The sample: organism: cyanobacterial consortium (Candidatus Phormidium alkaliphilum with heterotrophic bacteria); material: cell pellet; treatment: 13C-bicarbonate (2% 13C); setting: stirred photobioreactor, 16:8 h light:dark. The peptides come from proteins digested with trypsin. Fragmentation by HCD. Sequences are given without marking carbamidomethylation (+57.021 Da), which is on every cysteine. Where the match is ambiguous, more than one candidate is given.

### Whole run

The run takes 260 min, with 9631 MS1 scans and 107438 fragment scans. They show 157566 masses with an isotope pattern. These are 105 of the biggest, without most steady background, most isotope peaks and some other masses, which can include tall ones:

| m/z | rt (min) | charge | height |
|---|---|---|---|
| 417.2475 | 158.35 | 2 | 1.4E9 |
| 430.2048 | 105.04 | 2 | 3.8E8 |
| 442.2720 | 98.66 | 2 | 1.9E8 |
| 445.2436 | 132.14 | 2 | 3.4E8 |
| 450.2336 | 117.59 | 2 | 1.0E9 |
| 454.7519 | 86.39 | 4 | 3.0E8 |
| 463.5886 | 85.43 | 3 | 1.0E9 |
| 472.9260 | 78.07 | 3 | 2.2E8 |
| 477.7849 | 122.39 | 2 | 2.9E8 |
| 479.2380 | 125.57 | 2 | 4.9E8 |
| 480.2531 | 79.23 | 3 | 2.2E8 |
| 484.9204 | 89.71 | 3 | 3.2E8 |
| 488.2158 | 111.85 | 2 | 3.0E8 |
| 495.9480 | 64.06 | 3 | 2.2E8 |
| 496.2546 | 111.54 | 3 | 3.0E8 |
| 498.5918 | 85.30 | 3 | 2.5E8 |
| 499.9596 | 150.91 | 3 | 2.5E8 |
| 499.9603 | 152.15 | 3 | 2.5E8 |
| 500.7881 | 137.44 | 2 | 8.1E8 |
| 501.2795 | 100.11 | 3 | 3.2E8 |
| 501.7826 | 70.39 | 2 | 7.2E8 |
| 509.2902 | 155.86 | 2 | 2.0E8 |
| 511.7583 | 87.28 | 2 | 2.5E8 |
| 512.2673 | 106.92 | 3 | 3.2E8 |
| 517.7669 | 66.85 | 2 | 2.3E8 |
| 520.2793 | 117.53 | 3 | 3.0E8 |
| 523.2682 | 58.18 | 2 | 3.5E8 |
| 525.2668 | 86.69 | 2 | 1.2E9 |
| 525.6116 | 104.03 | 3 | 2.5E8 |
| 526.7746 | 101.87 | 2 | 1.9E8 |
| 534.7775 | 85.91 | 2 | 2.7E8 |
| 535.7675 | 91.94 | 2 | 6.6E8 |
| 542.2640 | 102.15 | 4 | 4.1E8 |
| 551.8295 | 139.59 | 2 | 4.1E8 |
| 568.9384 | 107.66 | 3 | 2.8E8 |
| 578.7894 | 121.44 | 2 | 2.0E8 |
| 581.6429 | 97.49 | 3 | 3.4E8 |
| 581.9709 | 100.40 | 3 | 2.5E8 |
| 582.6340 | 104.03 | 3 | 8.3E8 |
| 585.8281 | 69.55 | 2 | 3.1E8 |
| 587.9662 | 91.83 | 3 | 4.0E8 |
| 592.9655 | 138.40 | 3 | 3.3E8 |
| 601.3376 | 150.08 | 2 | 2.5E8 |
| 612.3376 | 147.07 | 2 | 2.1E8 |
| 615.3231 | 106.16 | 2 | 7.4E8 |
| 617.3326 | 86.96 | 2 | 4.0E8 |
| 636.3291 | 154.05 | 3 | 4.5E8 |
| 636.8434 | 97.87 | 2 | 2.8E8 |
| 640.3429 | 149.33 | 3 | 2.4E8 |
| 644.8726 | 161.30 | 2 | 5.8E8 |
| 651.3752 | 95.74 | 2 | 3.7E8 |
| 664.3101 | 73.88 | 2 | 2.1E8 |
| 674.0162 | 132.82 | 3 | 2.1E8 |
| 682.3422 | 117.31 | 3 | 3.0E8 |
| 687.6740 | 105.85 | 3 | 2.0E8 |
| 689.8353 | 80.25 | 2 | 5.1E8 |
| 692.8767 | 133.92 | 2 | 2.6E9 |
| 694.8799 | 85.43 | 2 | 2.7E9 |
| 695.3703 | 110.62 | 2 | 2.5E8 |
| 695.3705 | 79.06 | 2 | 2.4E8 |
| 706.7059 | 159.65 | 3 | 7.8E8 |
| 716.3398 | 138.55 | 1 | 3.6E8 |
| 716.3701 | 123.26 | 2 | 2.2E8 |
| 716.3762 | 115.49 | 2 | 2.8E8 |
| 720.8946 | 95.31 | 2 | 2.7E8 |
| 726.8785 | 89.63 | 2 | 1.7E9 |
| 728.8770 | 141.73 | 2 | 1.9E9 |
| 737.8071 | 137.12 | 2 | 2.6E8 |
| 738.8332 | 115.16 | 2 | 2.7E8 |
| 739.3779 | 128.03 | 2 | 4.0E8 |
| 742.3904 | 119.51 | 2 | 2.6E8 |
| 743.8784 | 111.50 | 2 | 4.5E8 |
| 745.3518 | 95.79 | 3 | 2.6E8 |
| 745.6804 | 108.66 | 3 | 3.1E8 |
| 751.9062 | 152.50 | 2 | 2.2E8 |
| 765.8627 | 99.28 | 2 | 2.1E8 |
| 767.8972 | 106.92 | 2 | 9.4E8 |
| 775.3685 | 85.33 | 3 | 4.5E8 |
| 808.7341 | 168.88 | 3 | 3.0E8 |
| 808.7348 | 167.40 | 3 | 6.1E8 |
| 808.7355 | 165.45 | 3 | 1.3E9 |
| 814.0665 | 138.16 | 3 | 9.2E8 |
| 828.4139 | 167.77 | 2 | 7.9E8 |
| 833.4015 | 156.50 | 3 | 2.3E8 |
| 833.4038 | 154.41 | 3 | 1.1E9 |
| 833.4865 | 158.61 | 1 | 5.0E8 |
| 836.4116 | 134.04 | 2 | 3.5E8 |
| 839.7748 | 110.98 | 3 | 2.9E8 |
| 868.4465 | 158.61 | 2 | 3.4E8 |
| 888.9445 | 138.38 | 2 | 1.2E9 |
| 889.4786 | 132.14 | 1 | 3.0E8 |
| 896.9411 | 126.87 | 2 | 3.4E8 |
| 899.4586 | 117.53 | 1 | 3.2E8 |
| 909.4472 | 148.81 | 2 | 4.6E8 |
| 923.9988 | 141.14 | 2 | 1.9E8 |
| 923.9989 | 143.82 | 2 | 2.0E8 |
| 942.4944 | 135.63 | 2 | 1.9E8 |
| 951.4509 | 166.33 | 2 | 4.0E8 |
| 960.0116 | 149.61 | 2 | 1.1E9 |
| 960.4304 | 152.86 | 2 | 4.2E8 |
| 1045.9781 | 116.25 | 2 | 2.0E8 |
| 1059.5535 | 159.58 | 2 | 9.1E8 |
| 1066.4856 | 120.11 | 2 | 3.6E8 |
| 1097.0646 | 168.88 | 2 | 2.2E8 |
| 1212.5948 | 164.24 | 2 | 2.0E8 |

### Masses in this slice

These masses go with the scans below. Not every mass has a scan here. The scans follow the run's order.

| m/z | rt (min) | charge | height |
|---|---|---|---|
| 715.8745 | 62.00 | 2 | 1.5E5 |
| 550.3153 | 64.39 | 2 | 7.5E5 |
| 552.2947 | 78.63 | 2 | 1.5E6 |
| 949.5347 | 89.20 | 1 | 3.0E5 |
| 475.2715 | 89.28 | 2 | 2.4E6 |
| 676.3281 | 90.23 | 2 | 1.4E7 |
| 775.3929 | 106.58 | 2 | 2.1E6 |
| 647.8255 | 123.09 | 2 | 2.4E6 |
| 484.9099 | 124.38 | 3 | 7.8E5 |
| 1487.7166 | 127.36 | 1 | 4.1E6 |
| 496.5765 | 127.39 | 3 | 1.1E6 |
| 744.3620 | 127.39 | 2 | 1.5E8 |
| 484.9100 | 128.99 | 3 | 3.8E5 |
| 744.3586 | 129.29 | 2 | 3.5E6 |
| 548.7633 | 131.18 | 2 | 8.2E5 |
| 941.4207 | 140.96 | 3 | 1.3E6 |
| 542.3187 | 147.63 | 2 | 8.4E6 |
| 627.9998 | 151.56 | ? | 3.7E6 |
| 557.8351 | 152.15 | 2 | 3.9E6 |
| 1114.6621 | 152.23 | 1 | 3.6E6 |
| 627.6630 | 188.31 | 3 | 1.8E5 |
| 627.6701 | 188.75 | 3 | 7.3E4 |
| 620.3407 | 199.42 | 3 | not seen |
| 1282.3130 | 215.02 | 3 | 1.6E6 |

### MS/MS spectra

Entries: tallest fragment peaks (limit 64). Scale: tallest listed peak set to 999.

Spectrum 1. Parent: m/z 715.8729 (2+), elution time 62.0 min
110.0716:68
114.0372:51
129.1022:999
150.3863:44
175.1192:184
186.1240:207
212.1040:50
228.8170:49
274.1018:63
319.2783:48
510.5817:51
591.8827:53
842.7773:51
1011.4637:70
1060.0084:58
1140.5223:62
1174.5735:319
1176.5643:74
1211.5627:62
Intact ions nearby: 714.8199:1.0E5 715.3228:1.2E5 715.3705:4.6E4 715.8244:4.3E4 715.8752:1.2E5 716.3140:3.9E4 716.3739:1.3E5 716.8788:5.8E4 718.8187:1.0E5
Top hit: no reliable match

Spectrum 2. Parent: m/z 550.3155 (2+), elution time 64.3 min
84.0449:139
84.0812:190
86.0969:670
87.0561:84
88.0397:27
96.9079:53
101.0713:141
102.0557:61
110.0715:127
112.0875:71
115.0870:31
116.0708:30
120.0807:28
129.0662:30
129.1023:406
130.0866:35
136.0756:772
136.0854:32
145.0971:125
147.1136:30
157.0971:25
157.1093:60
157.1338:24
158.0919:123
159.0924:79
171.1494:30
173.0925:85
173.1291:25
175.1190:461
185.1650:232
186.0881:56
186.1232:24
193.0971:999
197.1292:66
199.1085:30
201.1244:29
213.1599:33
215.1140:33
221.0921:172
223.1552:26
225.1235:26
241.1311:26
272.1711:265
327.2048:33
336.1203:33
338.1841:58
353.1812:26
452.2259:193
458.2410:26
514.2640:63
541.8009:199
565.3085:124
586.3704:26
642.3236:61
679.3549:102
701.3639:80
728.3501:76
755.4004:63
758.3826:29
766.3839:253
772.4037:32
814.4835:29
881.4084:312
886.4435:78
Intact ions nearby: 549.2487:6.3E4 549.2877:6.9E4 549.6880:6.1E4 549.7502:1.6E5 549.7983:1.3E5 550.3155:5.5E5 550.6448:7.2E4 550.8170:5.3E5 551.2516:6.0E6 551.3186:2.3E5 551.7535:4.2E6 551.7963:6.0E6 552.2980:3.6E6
Top hit: REVEQLIGR (0.99)
Identified fragments:
- y1, 175.1190
- y5, 586.3704
- y7, 814.4835
- b4, 514.2640
- b5, 642.3236
- b6, 755.4004
- y1-H2O, 157.1093
- y1-NH3, 158.0919
- y2-NH3, 215.1140
- parent-NH3^2, 541.8009
- imm. E-H2O, 84.0449
- imm. L/I, 86.0969
- imm. Q, 101.0713
- imm. E, 102.0557
- imm. R-NH3, 112.0875

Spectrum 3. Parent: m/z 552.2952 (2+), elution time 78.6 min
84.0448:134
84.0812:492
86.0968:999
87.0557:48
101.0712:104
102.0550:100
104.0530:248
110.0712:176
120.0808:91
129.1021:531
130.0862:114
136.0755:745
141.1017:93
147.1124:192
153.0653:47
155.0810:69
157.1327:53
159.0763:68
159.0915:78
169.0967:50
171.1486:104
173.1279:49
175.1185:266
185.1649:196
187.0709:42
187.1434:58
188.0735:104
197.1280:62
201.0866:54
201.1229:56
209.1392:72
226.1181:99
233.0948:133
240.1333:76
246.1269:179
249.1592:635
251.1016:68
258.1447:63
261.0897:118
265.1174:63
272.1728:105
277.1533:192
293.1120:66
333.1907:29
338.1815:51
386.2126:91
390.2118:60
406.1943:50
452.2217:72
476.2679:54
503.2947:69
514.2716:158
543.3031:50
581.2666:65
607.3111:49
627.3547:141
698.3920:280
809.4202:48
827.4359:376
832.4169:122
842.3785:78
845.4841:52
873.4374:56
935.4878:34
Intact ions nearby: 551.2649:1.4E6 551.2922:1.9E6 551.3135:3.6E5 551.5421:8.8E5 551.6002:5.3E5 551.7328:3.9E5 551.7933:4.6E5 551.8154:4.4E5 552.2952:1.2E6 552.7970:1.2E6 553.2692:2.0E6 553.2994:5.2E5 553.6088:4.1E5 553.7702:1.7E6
Top hit: LYEALQNPR (0.99)
Identified fragments:
- y1, 175.1185
- y2, 272.1728
- y3, 386.2126
- y4, 514.2716
- y5, 627.3547
- y6, 698.3920
- y7, 827.4359
- b2, 277.1533
- b3, 406.1943
- b7, 832.4169
- y7-H2O, 809.4202
- a2, 249.1592
- int EA, 201.0866
- int YE-CO, 265.1174
- int YE, 293.1120
- imm. E-H2O, 84.0448
- imm. L/I, 86.0968
- imm. N, 87.0557
- imm. Q, 101.0712
- imm. E, 102.0550
- imm. Y, 136.0755

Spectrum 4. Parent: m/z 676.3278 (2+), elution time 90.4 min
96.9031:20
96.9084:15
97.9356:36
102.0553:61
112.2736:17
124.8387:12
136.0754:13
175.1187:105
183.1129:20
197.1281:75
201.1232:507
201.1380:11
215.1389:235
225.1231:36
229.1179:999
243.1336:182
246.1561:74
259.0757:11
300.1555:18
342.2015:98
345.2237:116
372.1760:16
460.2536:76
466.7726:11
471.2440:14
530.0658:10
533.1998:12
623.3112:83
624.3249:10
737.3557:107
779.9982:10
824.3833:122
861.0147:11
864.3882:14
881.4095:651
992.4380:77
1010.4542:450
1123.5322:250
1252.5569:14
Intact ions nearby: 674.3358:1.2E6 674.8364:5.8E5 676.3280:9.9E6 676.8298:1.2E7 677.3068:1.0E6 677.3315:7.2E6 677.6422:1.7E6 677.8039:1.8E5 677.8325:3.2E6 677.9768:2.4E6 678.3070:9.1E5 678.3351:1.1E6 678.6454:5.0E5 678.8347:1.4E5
Top hit: VQ(deam)IEGSNYDVAR (0.99)
Identified fragments:
- y1, 175.1187
- y2, 246.1561
- y3, 345.2237
- y4, 460.2536
- y5, 623.3112
- y6, 737.3557
- y7, 824.3833
- y8, 881.4095
- y9, 1010.4542
- y10, 1123.5322
- b2, 229.1179
- b3, 342.2015
- b4, 471.2440
- y8-NH3, 864.3882
- y9-H2O, 992.4380
- a2, 201.1232
- int Q(deam)I-CO, 215.1389
- int Q(deam)I, 243.1336
- int IEG, 300.1555
- int Q(deam)IE, 372.1760
- imm. E, 102.0553
- imm. Y, 136.0754

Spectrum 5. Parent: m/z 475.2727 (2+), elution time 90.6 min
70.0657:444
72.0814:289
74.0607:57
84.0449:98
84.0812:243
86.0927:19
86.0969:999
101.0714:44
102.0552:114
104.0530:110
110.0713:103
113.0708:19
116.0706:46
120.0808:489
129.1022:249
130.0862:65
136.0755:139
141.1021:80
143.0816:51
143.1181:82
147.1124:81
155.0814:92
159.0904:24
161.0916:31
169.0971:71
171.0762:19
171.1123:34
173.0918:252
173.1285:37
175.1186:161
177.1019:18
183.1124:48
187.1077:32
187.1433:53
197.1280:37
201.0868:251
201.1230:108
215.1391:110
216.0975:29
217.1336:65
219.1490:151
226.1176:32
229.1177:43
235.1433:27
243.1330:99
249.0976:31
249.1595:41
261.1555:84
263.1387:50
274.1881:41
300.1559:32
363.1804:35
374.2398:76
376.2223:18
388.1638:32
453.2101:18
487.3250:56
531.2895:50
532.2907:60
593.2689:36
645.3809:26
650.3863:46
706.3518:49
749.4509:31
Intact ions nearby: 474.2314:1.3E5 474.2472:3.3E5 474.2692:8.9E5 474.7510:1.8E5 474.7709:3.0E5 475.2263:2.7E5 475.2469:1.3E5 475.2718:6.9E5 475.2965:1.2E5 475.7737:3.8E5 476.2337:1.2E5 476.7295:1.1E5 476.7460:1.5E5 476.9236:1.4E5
Top hit: AEVYILNK (0.90)
Identified fragments:
- y1, 147.1124
- y2, 261.1555
- y3, 374.2398
- y4, 487.3250
- y5, 650.3863
- y6, 749.4509
- b2, 201.0868
- b3, 300.1559
- y1-H2O, 129.1022
- y1-NH3, 130.0862
- a2, 173.0918
- int VYI, 376.2223
- imm. V, 72.0814
- imm. E-H2O, 84.0449
- imm. K-NH3, 84.0812
- imm. L/I, 86.0969
- imm. E, 102.0552
- imm. Y, 136.0755

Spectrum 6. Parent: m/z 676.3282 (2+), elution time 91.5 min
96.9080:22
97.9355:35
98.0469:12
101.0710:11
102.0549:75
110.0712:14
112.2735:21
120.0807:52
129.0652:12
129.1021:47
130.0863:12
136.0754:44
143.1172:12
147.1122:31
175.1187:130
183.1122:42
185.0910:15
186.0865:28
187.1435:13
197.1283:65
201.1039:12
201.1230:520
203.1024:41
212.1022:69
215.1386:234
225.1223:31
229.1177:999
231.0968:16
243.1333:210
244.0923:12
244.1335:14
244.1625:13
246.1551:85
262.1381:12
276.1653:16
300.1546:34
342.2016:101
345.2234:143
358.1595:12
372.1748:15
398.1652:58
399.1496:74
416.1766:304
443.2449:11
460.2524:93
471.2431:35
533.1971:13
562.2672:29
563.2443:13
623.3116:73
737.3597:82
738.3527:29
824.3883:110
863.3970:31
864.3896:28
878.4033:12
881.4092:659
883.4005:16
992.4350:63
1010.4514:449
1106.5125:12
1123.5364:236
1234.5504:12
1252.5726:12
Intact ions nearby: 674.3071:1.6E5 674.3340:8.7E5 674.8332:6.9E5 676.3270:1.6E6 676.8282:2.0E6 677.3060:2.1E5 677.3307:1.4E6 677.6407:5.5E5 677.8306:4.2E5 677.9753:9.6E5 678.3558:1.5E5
Same precursor as scan 4. The peaks in common include scan 4's y3, y4, y5, y6, y7, y8, y9 and y10.
Top hit: VQ(deam)IEGSNYDVAR (0.99)
Identified fragments:
- y1, 175.1187
- y2, 246.1551
- y3, 345.2234
- y4, 460.2524
- y5, 623.3116
- y6, 737.3597
- y7, 824.3883
- y8, 881.4092
- y9, 1010.4514
- y10, 1123.5364
- y10^2, 562.2672
- y11, 1252.5726
- b2, 229.1177
- b3, 342.2016
- b4, 471.2431
- y8-H2O, 863.3970
- y8-NH3, 864.3896
- y9-H2O, 992.4350
- a2, 201.1230
- int Q(deam)I-CO, 215.1386
- int Q(deam)I, 243.1333
- int IEG, 300.1546
- int Q(deam)IE, 372.1748
- imm. E, 102.0549
- imm. Y, 136.0754

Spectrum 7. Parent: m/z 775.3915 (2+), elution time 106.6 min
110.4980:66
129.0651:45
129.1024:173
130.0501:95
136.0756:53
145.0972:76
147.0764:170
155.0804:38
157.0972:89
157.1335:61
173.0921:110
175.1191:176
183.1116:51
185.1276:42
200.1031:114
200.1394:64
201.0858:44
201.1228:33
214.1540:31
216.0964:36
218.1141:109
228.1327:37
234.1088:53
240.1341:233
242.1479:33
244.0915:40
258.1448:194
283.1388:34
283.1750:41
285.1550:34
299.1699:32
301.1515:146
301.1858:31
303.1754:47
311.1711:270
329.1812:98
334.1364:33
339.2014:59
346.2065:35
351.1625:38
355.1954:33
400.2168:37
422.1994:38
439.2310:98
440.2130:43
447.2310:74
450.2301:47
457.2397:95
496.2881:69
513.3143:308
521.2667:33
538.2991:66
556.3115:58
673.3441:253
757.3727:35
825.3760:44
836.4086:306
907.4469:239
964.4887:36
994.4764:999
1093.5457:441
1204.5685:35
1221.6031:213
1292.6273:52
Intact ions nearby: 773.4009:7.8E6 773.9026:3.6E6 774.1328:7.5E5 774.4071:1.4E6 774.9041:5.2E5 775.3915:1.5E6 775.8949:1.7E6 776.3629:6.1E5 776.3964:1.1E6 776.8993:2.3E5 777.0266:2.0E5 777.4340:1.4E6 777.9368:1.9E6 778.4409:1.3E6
Top hit: GVTAQVSAYCPLQR (0.99)
Identified fragments:
- y1, 175.1191
- y2, 303.1754
- y4, 513.3143
- y5, 673.3441
- y6, 836.4086
- y7, 907.4469
- y8, 994.4764
- y9, 1093.5457
- y10, 1221.6031
- b2, 157.0972
- b3, 258.1448
- b4, 329.1812
- b5, 457.2397
- b6, 556.3115
- y4-NH3, 496.2881
- y10-NH3, 1204.5685
- b3-H2O, 240.1341
- b4-H2O, 311.1711
- b5-H2O, 439.2310
- b5-NH3, 440.2130
- b6-H2O, 538.2991
- a2, 129.1024
- a4, 301.1858
- int TA-CO, 145.0972
- int TA-H2O, 155.0804
- int TA, 173.0921
- int VT-H2O, 183.1116
- int AQ, 200.1031
- int QV-CO, 200.1394
- int VT, 201.1228
- int LQ-CO, 214.1540
- int QV, 228.1327
- int LQ, 242.1479
- int TAQ-H2O, 283.1388
- int AQV, 299.1699
- int TAQ, 301.1515
- int PLQ, 339.2014
- int VTAQ, 400.2168
- imm. Y, 136.0756

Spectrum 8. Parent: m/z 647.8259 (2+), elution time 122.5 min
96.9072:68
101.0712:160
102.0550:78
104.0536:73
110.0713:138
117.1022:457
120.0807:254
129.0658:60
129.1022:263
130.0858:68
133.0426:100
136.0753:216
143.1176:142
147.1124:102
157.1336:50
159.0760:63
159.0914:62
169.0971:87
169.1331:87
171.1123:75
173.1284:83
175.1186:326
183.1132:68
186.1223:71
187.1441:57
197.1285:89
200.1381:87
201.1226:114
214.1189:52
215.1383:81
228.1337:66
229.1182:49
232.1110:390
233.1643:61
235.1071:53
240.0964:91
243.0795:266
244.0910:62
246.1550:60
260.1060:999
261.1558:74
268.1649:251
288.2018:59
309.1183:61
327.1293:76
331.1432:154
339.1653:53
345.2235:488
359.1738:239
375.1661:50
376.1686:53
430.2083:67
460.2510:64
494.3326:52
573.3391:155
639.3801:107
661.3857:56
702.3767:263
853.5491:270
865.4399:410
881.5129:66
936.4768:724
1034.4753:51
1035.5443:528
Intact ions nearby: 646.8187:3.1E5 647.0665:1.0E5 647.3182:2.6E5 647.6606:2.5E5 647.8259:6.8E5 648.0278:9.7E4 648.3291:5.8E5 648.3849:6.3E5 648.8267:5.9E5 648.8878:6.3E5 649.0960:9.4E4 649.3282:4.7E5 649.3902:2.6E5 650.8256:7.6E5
Top hit: VCVAYEID(me)GVR (0.60) / VCVAYEIDGVR(me) (0.10) / another sequence or form (0.30)
Identified fragments for the first candidate:
- y1, 175.1186
- y4, 460.2510
- y5, 573.3391
- y6, 702.3767
- y7, 865.4399
- y8, 936.4768
- y9, 1035.5443
- b2, 260.1060
- b3, 359.1738
- b4, 430.2083
- a2, 232.1110
- int VA-CO, 143.1176
- int VA, 171.1123
- int AY, 235.1071
- int CVA, 331.1432
- imm. E, 102.0550
- imm. C(cam), 133.0426
- imm. Y, 136.0753

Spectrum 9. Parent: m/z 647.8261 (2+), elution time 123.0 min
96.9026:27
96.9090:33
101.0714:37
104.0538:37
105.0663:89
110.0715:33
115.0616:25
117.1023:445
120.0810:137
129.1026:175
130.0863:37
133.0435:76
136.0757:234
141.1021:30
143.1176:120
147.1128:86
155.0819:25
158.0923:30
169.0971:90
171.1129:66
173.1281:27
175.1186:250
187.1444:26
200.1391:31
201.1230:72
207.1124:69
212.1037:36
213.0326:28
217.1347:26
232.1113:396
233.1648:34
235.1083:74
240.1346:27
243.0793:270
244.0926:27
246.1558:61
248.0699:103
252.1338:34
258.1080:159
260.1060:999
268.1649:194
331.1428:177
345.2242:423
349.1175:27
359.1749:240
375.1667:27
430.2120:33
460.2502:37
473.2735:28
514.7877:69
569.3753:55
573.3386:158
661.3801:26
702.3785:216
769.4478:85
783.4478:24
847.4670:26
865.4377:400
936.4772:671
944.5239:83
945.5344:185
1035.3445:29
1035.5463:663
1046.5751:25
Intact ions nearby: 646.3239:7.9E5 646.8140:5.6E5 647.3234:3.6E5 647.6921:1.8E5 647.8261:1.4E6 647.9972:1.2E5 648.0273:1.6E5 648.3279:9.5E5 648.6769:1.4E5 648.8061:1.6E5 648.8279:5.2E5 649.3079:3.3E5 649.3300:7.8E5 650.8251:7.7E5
Top hit: VCVAYEID(me)GVR (0.70) / another sequence or form (0.30)
Identified fragments:
- y1, 175.1186
- y4, 460.2502
- y5, 573.3386
- y6, 702.3785
- y7, 865.4377
- y8, 936.4772
- y9, 1035.5463
- b2, 260.1060
- b3, 359.1749
- b4, 430.2120
- y1-NH3, 158.0923
- a2, 232.1113
- int VA-CO, 143.1176
- int VA, 171.1129
- int AY-CO, 207.1124
- int AY, 235.1083
- int CVA, 331.1428
- imm. C(cam), 133.0435
- imm. Y, 136.0757

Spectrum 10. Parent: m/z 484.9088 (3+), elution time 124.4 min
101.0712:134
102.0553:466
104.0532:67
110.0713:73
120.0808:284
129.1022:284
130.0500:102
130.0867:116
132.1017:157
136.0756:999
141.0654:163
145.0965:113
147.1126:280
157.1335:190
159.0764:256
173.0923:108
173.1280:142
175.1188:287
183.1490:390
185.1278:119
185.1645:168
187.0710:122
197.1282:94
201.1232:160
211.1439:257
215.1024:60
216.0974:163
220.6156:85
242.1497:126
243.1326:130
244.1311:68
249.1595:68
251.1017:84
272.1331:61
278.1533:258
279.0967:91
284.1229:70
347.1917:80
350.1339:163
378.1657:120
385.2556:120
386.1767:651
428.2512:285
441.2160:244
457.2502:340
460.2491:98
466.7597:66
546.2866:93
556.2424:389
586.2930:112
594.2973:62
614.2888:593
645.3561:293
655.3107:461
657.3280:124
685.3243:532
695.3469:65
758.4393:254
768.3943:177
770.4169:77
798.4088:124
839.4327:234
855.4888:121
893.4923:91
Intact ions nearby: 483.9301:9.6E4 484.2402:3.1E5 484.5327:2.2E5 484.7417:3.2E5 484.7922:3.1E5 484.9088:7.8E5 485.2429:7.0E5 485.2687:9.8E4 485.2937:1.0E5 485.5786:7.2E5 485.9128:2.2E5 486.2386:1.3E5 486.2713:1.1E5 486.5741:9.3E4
Top hit: RDNVEALVDYMK (0.99)
Identified fragments:
- y1, 147.1126
- y2, 278.1533
- y3, 441.2160
- y4, 556.2424
- y5, 655.3107
- y6, 768.3943
- y7, 839.4327
- b2, 272.1331
- b3, 386.1767
- b5, 614.2888
- b6, 685.3243
- b7, 798.4088
- y1-H2O, 129.1022
- y1-NH3, 130.0867
- a5, 586.2930
- a6, 657.3280
- a7, 770.4169
- int AL-CO, 157.1335
- int AL, 185.1278
- int VD, 215.1024
- int DY-CO, 251.1017
- int DY, 279.0967
- int VDY, 378.1657
- imm. E, 102.0553
- imm. M, 104.0532
- imm. Y, 136.0756

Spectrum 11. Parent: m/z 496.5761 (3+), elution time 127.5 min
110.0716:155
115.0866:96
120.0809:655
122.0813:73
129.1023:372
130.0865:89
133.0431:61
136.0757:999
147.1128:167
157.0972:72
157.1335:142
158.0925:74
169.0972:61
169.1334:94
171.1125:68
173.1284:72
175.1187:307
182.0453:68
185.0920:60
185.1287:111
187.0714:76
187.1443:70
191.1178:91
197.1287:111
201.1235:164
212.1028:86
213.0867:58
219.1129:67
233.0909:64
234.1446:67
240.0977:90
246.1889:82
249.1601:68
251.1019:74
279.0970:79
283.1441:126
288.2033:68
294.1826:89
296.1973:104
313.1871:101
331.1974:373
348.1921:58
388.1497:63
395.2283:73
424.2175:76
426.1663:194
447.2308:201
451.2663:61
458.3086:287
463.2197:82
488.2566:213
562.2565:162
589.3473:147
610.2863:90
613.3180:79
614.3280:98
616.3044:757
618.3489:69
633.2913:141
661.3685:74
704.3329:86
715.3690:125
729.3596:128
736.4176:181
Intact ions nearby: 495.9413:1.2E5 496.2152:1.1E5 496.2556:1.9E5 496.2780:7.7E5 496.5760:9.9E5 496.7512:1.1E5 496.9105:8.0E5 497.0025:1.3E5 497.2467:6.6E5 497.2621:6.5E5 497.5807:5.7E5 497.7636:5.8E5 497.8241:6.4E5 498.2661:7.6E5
Top hit: LAFYDYVGNNPSK (0.99)
Identified fragments:
- y1, 147.1128
- y2, 234.1446
- y3, 331.1974
- y6, 616.3044
- y7, 715.3690
- b2, 185.1287
- b5, 610.2863
- y1-H2O, 129.1023
- y1-NH3, 130.0865
- y3-H2O, 313.1871
- y3-H2O^2, 157.0972
- a2, 157.1335
- int PS, 185.0920
- int AF-CO, 191.1178
- int NP, 212.1028
- int AF, 219.1129
- int YD-CO, 251.1019
- int YD, 279.0970
- int FYD, 426.1663
- imm. F, 120.0809
- imm. Y, 136.0757

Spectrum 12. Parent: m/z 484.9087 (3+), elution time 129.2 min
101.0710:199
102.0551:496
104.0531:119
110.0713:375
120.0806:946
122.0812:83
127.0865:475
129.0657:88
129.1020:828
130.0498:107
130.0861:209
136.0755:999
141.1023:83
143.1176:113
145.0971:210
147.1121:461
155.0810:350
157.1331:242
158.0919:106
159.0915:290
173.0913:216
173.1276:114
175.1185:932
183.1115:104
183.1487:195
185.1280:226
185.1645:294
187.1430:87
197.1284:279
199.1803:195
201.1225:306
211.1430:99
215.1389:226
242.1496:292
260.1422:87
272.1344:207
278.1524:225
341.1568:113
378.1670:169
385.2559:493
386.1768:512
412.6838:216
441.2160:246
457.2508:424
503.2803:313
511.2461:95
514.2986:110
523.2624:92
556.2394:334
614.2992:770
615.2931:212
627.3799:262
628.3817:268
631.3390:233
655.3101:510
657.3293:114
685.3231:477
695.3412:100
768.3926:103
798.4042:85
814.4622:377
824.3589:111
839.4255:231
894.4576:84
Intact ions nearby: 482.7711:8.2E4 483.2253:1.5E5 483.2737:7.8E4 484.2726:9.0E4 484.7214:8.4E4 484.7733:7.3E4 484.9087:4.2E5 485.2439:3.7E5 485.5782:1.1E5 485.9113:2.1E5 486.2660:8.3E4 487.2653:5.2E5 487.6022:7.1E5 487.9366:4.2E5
Same precursor as scan 10, but 5 min later. Recurring here: scan 10's b7, y1, y2, y3, y4, y5, y6 and y7.
Top hit: RDNVEALVDYMK (0.99)
Identified fragments:
- y1, 147.1121
- y2, 278.1524
- y3, 441.2160
- y4, 556.2394
- y5, 655.3101
- y6, 768.3926
- y7, 839.4255
- b2, 272.1344
- b3, 386.1768
- b6, 685.3231
- b7, 798.4042
- y1-H2O, 129.1020
- y1-NH3, 130.0861
- y2-H2O, 260.1422
- a6, 657.3293
- int VDY, 378.1670
- imm. E, 102.0551
- imm. M, 104.0531
- imm. Y, 136.0755

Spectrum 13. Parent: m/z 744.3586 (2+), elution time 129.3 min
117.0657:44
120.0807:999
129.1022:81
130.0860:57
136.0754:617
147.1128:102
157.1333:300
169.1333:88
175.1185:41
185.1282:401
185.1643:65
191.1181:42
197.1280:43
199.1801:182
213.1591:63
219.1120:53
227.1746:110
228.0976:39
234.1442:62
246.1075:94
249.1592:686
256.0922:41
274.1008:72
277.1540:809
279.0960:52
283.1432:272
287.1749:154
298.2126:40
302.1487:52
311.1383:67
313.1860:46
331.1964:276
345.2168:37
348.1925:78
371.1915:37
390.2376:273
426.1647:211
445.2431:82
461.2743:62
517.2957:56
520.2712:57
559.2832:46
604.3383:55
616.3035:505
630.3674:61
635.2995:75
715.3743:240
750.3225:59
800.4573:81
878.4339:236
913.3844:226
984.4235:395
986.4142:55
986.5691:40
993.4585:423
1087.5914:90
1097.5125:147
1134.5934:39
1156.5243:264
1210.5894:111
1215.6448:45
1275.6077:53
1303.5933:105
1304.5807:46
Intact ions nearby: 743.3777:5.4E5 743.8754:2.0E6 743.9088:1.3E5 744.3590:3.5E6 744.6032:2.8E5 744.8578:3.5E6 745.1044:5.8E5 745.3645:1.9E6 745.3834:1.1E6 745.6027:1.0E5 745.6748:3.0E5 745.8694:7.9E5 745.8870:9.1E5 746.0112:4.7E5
The same neutral mass as scan 11, at another charge, but 2 min later. Shared peaks include that scan's b2, y1, y2, y3, y6 and y7.
Top hit: LAFYDYVGNNPSK (0.99)
Identified fragments:
- y1, 147.1128
- y2, 234.1442
- y3, 331.1964
- y4, 445.2431
- y5, 559.2832
- y6, 616.3035
- y7, 715.3743
- y8, 878.4339
- y9, 993.4585
- y10, 1156.5243
- y11, 1303.5933
- b2, 185.1282
- y1-H2O, 129.1022
- y1-NH3, 130.0860
- y3-H2O, 313.1860
- a2, 157.1333
- int AF-CO, 191.1181
- int AF, 219.1120
- int YD, 279.0960
- int FY-CO, 283.1432
- int FY, 311.1383
- int FYD, 426.1647
- imm. F, 120.0807
- imm. Y, 136.0754

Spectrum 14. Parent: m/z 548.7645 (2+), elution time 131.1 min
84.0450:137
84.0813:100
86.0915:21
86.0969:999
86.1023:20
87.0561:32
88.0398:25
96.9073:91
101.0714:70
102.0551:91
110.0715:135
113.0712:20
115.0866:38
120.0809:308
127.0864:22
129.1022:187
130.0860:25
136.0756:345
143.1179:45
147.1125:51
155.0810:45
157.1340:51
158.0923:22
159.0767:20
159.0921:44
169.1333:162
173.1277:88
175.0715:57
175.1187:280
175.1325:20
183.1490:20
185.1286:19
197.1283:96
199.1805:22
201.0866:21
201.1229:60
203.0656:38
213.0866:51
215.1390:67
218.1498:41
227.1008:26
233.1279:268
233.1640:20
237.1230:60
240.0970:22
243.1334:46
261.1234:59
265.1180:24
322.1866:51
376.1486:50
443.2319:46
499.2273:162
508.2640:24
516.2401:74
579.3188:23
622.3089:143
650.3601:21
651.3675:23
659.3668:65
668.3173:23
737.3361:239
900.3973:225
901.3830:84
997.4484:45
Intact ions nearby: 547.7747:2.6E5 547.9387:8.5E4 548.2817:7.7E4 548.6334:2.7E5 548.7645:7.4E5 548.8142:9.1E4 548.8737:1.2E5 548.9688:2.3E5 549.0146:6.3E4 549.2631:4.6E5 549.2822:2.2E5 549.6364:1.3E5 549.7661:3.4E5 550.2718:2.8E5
Top hit: VPYDNWFR (0.99)
Identified fragments:
- y1, 175.1187
- y2, 322.1866
- y3, 508.2640
- y4, 622.3089
- y5, 737.3361
- y6, 900.3973
- y7, 997.4484
- y7^2, 499.2273
- b2, 197.1283
- y1-NH3, 158.0923
- a2, 169.1333
- int PYD, 376.1486
- imm. N, 87.0561
- imm. D, 88.0398
- imm. F, 120.0809
- imm. Y, 136.0756
- imm. W, 159.0921

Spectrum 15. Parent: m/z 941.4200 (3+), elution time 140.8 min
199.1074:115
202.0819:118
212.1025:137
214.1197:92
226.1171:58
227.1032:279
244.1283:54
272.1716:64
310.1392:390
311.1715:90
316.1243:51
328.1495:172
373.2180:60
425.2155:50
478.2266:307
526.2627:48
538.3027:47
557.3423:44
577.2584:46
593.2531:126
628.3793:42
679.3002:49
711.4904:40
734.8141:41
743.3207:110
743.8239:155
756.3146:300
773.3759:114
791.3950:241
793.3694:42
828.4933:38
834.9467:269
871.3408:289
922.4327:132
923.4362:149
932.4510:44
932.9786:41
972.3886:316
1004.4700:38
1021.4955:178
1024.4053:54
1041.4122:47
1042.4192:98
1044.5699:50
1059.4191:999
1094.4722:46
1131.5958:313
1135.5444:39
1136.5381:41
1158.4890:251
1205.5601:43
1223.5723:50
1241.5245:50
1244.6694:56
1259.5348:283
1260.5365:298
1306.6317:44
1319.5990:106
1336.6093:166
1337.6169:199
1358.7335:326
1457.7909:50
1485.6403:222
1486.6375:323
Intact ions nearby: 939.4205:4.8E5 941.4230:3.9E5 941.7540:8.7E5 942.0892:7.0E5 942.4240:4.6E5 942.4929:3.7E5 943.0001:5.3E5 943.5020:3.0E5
Top hit: DKGFETIMVN(deam)SNPETVSTDYDTSDR (0.45) / DKGFETIMVNSNPETVSTDYDTSDR with an M+1 precursor (0.40) / another sequence or form (0.15)
Identified fragments for the first candidate:
- y4, 478.2266
- y5, 593.2531
- y6, 756.3146
- y7, 871.3408
- y8, 972.3886
- y9, 1059.4191
- y10, 1158.4890
- y11, 1259.5348
- y13, 1485.6403
- y13^2, 743.3207
- b2, 244.1283
- b5, 577.2584
- b7, 791.3950
- b8, 922.4327
- b9, 1021.4955
- b10, 1136.5381
- b11, 1223.5723
- b12, 1337.6169
- y9-H2O, 1041.4122
- y11-H2O, 1241.5245
- y13-NH3^2, 734.8141
- b2-H2O, 226.1171
- b2-NH3, 227.1032
- b7-H2O, 773.3759
- b9-NH3, 1004.4700
- b11-H2O, 1205.5601
- b12-H2O, 1319.5990
- int SN, 202.0819
- int NP, 212.1025
- int PET-H2O, 310.1392
- int PET, 328.1495
- y13^2 iso1, 743.8239
- b8 iso1, 923.4362
- y11 iso1, 1260.5365
- y13 iso1, 1486.6375

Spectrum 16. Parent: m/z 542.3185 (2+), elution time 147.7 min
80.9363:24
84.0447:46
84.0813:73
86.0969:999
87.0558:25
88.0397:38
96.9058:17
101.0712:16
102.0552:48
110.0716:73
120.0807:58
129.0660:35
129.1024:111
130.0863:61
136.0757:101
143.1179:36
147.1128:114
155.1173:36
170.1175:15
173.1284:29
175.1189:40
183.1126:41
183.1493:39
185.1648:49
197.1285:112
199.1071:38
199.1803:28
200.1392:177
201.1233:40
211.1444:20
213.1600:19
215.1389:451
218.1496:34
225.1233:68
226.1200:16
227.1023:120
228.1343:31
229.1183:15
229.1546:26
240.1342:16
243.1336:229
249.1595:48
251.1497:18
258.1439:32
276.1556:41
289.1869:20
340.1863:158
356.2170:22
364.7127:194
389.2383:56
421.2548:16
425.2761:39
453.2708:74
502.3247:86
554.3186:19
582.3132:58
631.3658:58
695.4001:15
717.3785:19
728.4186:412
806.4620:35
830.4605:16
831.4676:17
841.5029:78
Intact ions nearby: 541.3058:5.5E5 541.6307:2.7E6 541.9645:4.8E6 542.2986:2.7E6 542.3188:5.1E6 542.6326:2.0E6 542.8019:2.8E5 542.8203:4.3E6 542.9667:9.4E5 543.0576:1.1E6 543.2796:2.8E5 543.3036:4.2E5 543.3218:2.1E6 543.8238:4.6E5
Top hit: unassigned

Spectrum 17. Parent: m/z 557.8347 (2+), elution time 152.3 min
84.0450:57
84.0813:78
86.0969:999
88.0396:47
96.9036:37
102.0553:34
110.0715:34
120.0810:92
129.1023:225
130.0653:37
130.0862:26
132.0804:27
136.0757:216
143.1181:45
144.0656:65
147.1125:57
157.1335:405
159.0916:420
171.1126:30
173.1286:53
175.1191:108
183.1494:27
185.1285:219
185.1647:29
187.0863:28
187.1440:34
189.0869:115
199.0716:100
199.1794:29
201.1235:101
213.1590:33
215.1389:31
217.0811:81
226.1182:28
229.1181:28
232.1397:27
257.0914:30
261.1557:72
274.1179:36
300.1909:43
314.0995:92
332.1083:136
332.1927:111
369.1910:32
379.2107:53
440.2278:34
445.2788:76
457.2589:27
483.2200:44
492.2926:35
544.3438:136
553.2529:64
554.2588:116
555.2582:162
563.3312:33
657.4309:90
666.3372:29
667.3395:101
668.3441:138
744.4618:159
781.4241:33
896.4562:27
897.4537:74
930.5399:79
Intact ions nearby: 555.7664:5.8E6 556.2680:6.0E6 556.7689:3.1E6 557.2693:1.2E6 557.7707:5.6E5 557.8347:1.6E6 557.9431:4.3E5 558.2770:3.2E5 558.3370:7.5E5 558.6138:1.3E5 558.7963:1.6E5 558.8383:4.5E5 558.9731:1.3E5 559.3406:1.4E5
Top hit: IAWSIVIANK (0.99)
Identified fragments:
- y1, 147.1125
- y2, 261.1557
- y3, 332.1927
- y4, 445.2788
- y5, 544.3438
- y6, 657.4309
- y7, 744.4618
- y8, 930.5399
- b2, 185.1285
- y1-H2O, 129.1023
- y1-NH3, 130.0862
- y8-NH3^2, 457.2589
- y9-H2O^2, 492.2926
- b4-H2O, 440.2278
- a2, 157.1335
- int SI-CO, 173.1286
- int IV-CO, 185.1647
- int SI, 201.1235
- int IV, 213.1590
- int WS, 274.1179
- int SIV, 300.1909
- imm. K-NH3, 84.0813
- imm. L/I, 86.0969
- imm. W, 159.0916

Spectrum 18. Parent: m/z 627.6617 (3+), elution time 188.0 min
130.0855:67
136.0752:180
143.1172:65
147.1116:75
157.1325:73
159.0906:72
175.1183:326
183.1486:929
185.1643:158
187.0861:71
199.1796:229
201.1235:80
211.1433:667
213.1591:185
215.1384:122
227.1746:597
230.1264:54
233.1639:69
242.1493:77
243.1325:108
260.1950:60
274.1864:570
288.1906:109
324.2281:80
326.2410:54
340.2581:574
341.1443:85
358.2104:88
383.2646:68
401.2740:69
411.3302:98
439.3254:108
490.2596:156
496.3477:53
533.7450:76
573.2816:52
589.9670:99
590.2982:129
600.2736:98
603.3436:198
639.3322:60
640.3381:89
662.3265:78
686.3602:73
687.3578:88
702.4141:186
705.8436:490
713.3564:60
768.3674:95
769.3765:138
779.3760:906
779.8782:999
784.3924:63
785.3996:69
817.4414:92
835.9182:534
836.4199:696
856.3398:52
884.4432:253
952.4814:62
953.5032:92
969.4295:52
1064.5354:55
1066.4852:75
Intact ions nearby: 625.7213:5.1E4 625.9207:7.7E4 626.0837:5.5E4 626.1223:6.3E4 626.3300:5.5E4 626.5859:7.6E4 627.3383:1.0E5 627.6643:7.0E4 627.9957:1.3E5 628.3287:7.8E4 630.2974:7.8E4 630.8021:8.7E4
Top hit: LPLFSASTPQDVLSEVR + a sodium ion in place of a proton (+21.982 Da) (site open) (0.90)
Identified fragments:
- y1, 175.1183
- y2, 274.1864
- y4, 490.2596
- y5, 603.3436
- y6, 702.4141
- y9, 1064.5354
- y12^2, 662.3265
- y13^2, 705.8436
- y14^2, 779.3760
- y15^2, 835.9182
- y16^2, 884.4432
- y16^3, 589.9670
- b2, 211.1433
- b3, 324.2281
- b8, 817.4414
- a2, 183.1486
- int VL-CO, 185.1643
- int LS, 201.1235
- int VL, 213.1591
- int PLF, 358.2104
- y16^3 iso1, 590.2982
- y14^2 iso1, 779.8782
- y15^2 iso1, 836.4199

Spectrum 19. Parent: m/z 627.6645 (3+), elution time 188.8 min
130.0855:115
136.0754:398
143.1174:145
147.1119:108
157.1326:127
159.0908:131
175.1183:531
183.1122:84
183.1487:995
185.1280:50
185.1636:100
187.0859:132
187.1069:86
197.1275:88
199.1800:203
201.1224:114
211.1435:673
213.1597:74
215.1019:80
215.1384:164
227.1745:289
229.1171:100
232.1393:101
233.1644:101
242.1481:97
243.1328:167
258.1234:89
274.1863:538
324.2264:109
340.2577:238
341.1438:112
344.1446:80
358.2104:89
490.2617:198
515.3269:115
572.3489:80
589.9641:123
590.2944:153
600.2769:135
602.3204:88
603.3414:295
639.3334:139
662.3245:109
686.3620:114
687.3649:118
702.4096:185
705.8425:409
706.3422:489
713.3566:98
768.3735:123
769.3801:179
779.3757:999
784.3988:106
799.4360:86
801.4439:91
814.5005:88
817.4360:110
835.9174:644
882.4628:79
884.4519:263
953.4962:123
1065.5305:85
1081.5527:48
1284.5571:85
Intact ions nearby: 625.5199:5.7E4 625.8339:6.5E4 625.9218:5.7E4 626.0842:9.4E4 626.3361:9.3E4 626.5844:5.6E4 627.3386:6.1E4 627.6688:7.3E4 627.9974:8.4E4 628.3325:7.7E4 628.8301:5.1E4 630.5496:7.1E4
The same precursor as scan 18. Recurring here: scan 18's y5, y6, y12^2, y13^2, y14^2, y15^2, y16^2 and y16^3.
Top hit: LPLFSASTPQDVLSEVR with a sodium ion in place of a proton (+21.982 Da); the site is not settled (0.90)
Identified fragments:
- y1, 175.1183
- y2, 274.1863
- y4, 490.2617
- y5, 603.3414
- y6, 702.4096
- y12^2, 662.3245
- y13^2, 705.8425
- y14^2, 779.3757
- y15^2, 835.9174
- y16^2, 884.4519
- y16^3, 589.9641
- b2, 211.1435
- b3, 324.2264
- b8, 817.4360
- b8-H2O, 799.4360
- a2, 183.1487
- int LS-H2O, 183.1122
- int VL-CO, 185.1636
- int LS, 201.1224
- int VL, 213.1597
- int EV, 229.1171
- int PLF, 358.2104
- y16^3 iso1, 590.2944
- y13^2 iso1, 706.3422

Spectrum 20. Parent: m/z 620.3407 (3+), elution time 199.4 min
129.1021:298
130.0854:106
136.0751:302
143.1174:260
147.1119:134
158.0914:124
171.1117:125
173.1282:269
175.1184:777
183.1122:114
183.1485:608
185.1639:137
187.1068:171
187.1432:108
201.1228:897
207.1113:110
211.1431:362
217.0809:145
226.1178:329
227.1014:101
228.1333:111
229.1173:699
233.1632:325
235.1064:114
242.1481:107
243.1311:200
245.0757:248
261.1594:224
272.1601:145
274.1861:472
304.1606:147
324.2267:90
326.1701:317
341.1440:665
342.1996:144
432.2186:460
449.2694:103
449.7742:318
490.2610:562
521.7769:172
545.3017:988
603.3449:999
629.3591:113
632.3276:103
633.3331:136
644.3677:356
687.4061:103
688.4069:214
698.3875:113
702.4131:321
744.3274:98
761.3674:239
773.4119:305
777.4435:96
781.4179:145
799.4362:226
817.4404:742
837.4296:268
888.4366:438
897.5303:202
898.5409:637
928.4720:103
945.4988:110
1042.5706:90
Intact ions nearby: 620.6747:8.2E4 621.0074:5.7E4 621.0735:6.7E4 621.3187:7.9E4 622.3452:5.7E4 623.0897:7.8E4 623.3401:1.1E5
Against scan 18, the neutral mass is about 21.96 Da lighter. The peaks in common include scan 18's b2, b3, b8, y1, y2, y4, y5 and y6.
Top hit: LPLFSASTPQDVLSEVR (0.90)
Identified fragments:
- y1, 175.1184
- y2, 274.1861
- y4, 490.2610
- y5, 603.3449
- y6, 702.4131
- y8, 945.4988
- y9^2, 521.7769
- b2, 211.1431
- b3, 324.2267
- b6, 629.3591
- b8, 817.4404
- y1-NH3, 158.0914
- y8-NH3, 928.4720
- b7-H2O, 698.3875
- b8-H2O, 799.4362
- a2, 183.1485
- int PQD, 341.1440

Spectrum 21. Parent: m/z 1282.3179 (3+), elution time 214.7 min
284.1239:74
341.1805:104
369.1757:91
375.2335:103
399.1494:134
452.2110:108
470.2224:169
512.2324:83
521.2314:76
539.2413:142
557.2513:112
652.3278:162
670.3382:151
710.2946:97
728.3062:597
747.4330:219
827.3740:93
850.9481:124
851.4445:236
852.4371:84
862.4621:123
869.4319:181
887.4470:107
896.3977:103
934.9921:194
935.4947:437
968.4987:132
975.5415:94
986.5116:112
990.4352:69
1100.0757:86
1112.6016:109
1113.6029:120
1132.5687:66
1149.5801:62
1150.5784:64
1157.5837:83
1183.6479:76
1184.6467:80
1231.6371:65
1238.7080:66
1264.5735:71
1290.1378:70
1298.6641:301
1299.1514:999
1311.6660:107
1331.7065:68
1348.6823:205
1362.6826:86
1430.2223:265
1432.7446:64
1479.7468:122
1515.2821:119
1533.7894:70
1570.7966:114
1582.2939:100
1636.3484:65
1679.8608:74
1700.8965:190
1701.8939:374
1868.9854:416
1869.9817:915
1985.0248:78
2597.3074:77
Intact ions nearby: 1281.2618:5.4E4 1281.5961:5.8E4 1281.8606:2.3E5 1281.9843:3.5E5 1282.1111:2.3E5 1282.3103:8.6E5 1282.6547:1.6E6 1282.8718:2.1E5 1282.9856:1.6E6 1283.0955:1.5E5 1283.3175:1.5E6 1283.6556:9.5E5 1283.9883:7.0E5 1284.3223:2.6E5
Top hit: no peptide assigned

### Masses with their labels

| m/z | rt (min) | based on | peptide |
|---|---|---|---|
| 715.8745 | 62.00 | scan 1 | unknown |
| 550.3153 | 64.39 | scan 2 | REVEQLIGR |
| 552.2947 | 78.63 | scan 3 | LYEALQNPR |
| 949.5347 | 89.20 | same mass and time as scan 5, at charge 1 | AEVYILNK |
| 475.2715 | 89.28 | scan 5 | AEVYILNK |
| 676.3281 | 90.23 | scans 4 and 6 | VQ(deam)IEGSNYDVAR |
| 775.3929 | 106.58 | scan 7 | GVTAQVSAYCPLQR |
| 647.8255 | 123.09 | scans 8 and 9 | VCVAYEID(me)GVR (uncertain) |
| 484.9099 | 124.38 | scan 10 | RDNVEALVDYMK |
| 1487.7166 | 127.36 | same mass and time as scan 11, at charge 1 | LAFYDYVGNNPSK |
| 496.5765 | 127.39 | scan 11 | LAFYDYVGNNPSK |
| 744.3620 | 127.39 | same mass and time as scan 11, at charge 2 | LAFYDYVGNNPSK |
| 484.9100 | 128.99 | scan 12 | RDNVEALVDYMK |
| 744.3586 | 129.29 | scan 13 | LAFYDYVGNNPSK |
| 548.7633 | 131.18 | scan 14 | VPYDNWFR |
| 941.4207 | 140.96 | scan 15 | DKGFETIMVN(deam)SNPETVSTDYDTSDR (uncertain) |
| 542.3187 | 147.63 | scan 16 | unknown |
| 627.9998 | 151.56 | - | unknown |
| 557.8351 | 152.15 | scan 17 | IAWSIVIANK |
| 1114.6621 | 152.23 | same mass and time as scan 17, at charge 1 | IAWSIVIANK |
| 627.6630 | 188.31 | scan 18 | LPLFSASTPQDVLSEVR + a sodium ion in place of a proton (+21.982 Da) (site open) |
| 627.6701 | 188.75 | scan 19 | LPLFSASTPQDVLSEVR, carrying a sodium ion in place of a proton (+21.982 Da) at an undetermined site |
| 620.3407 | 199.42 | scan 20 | LPLFSASTPQDVLSEVR |
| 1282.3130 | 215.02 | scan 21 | unknown |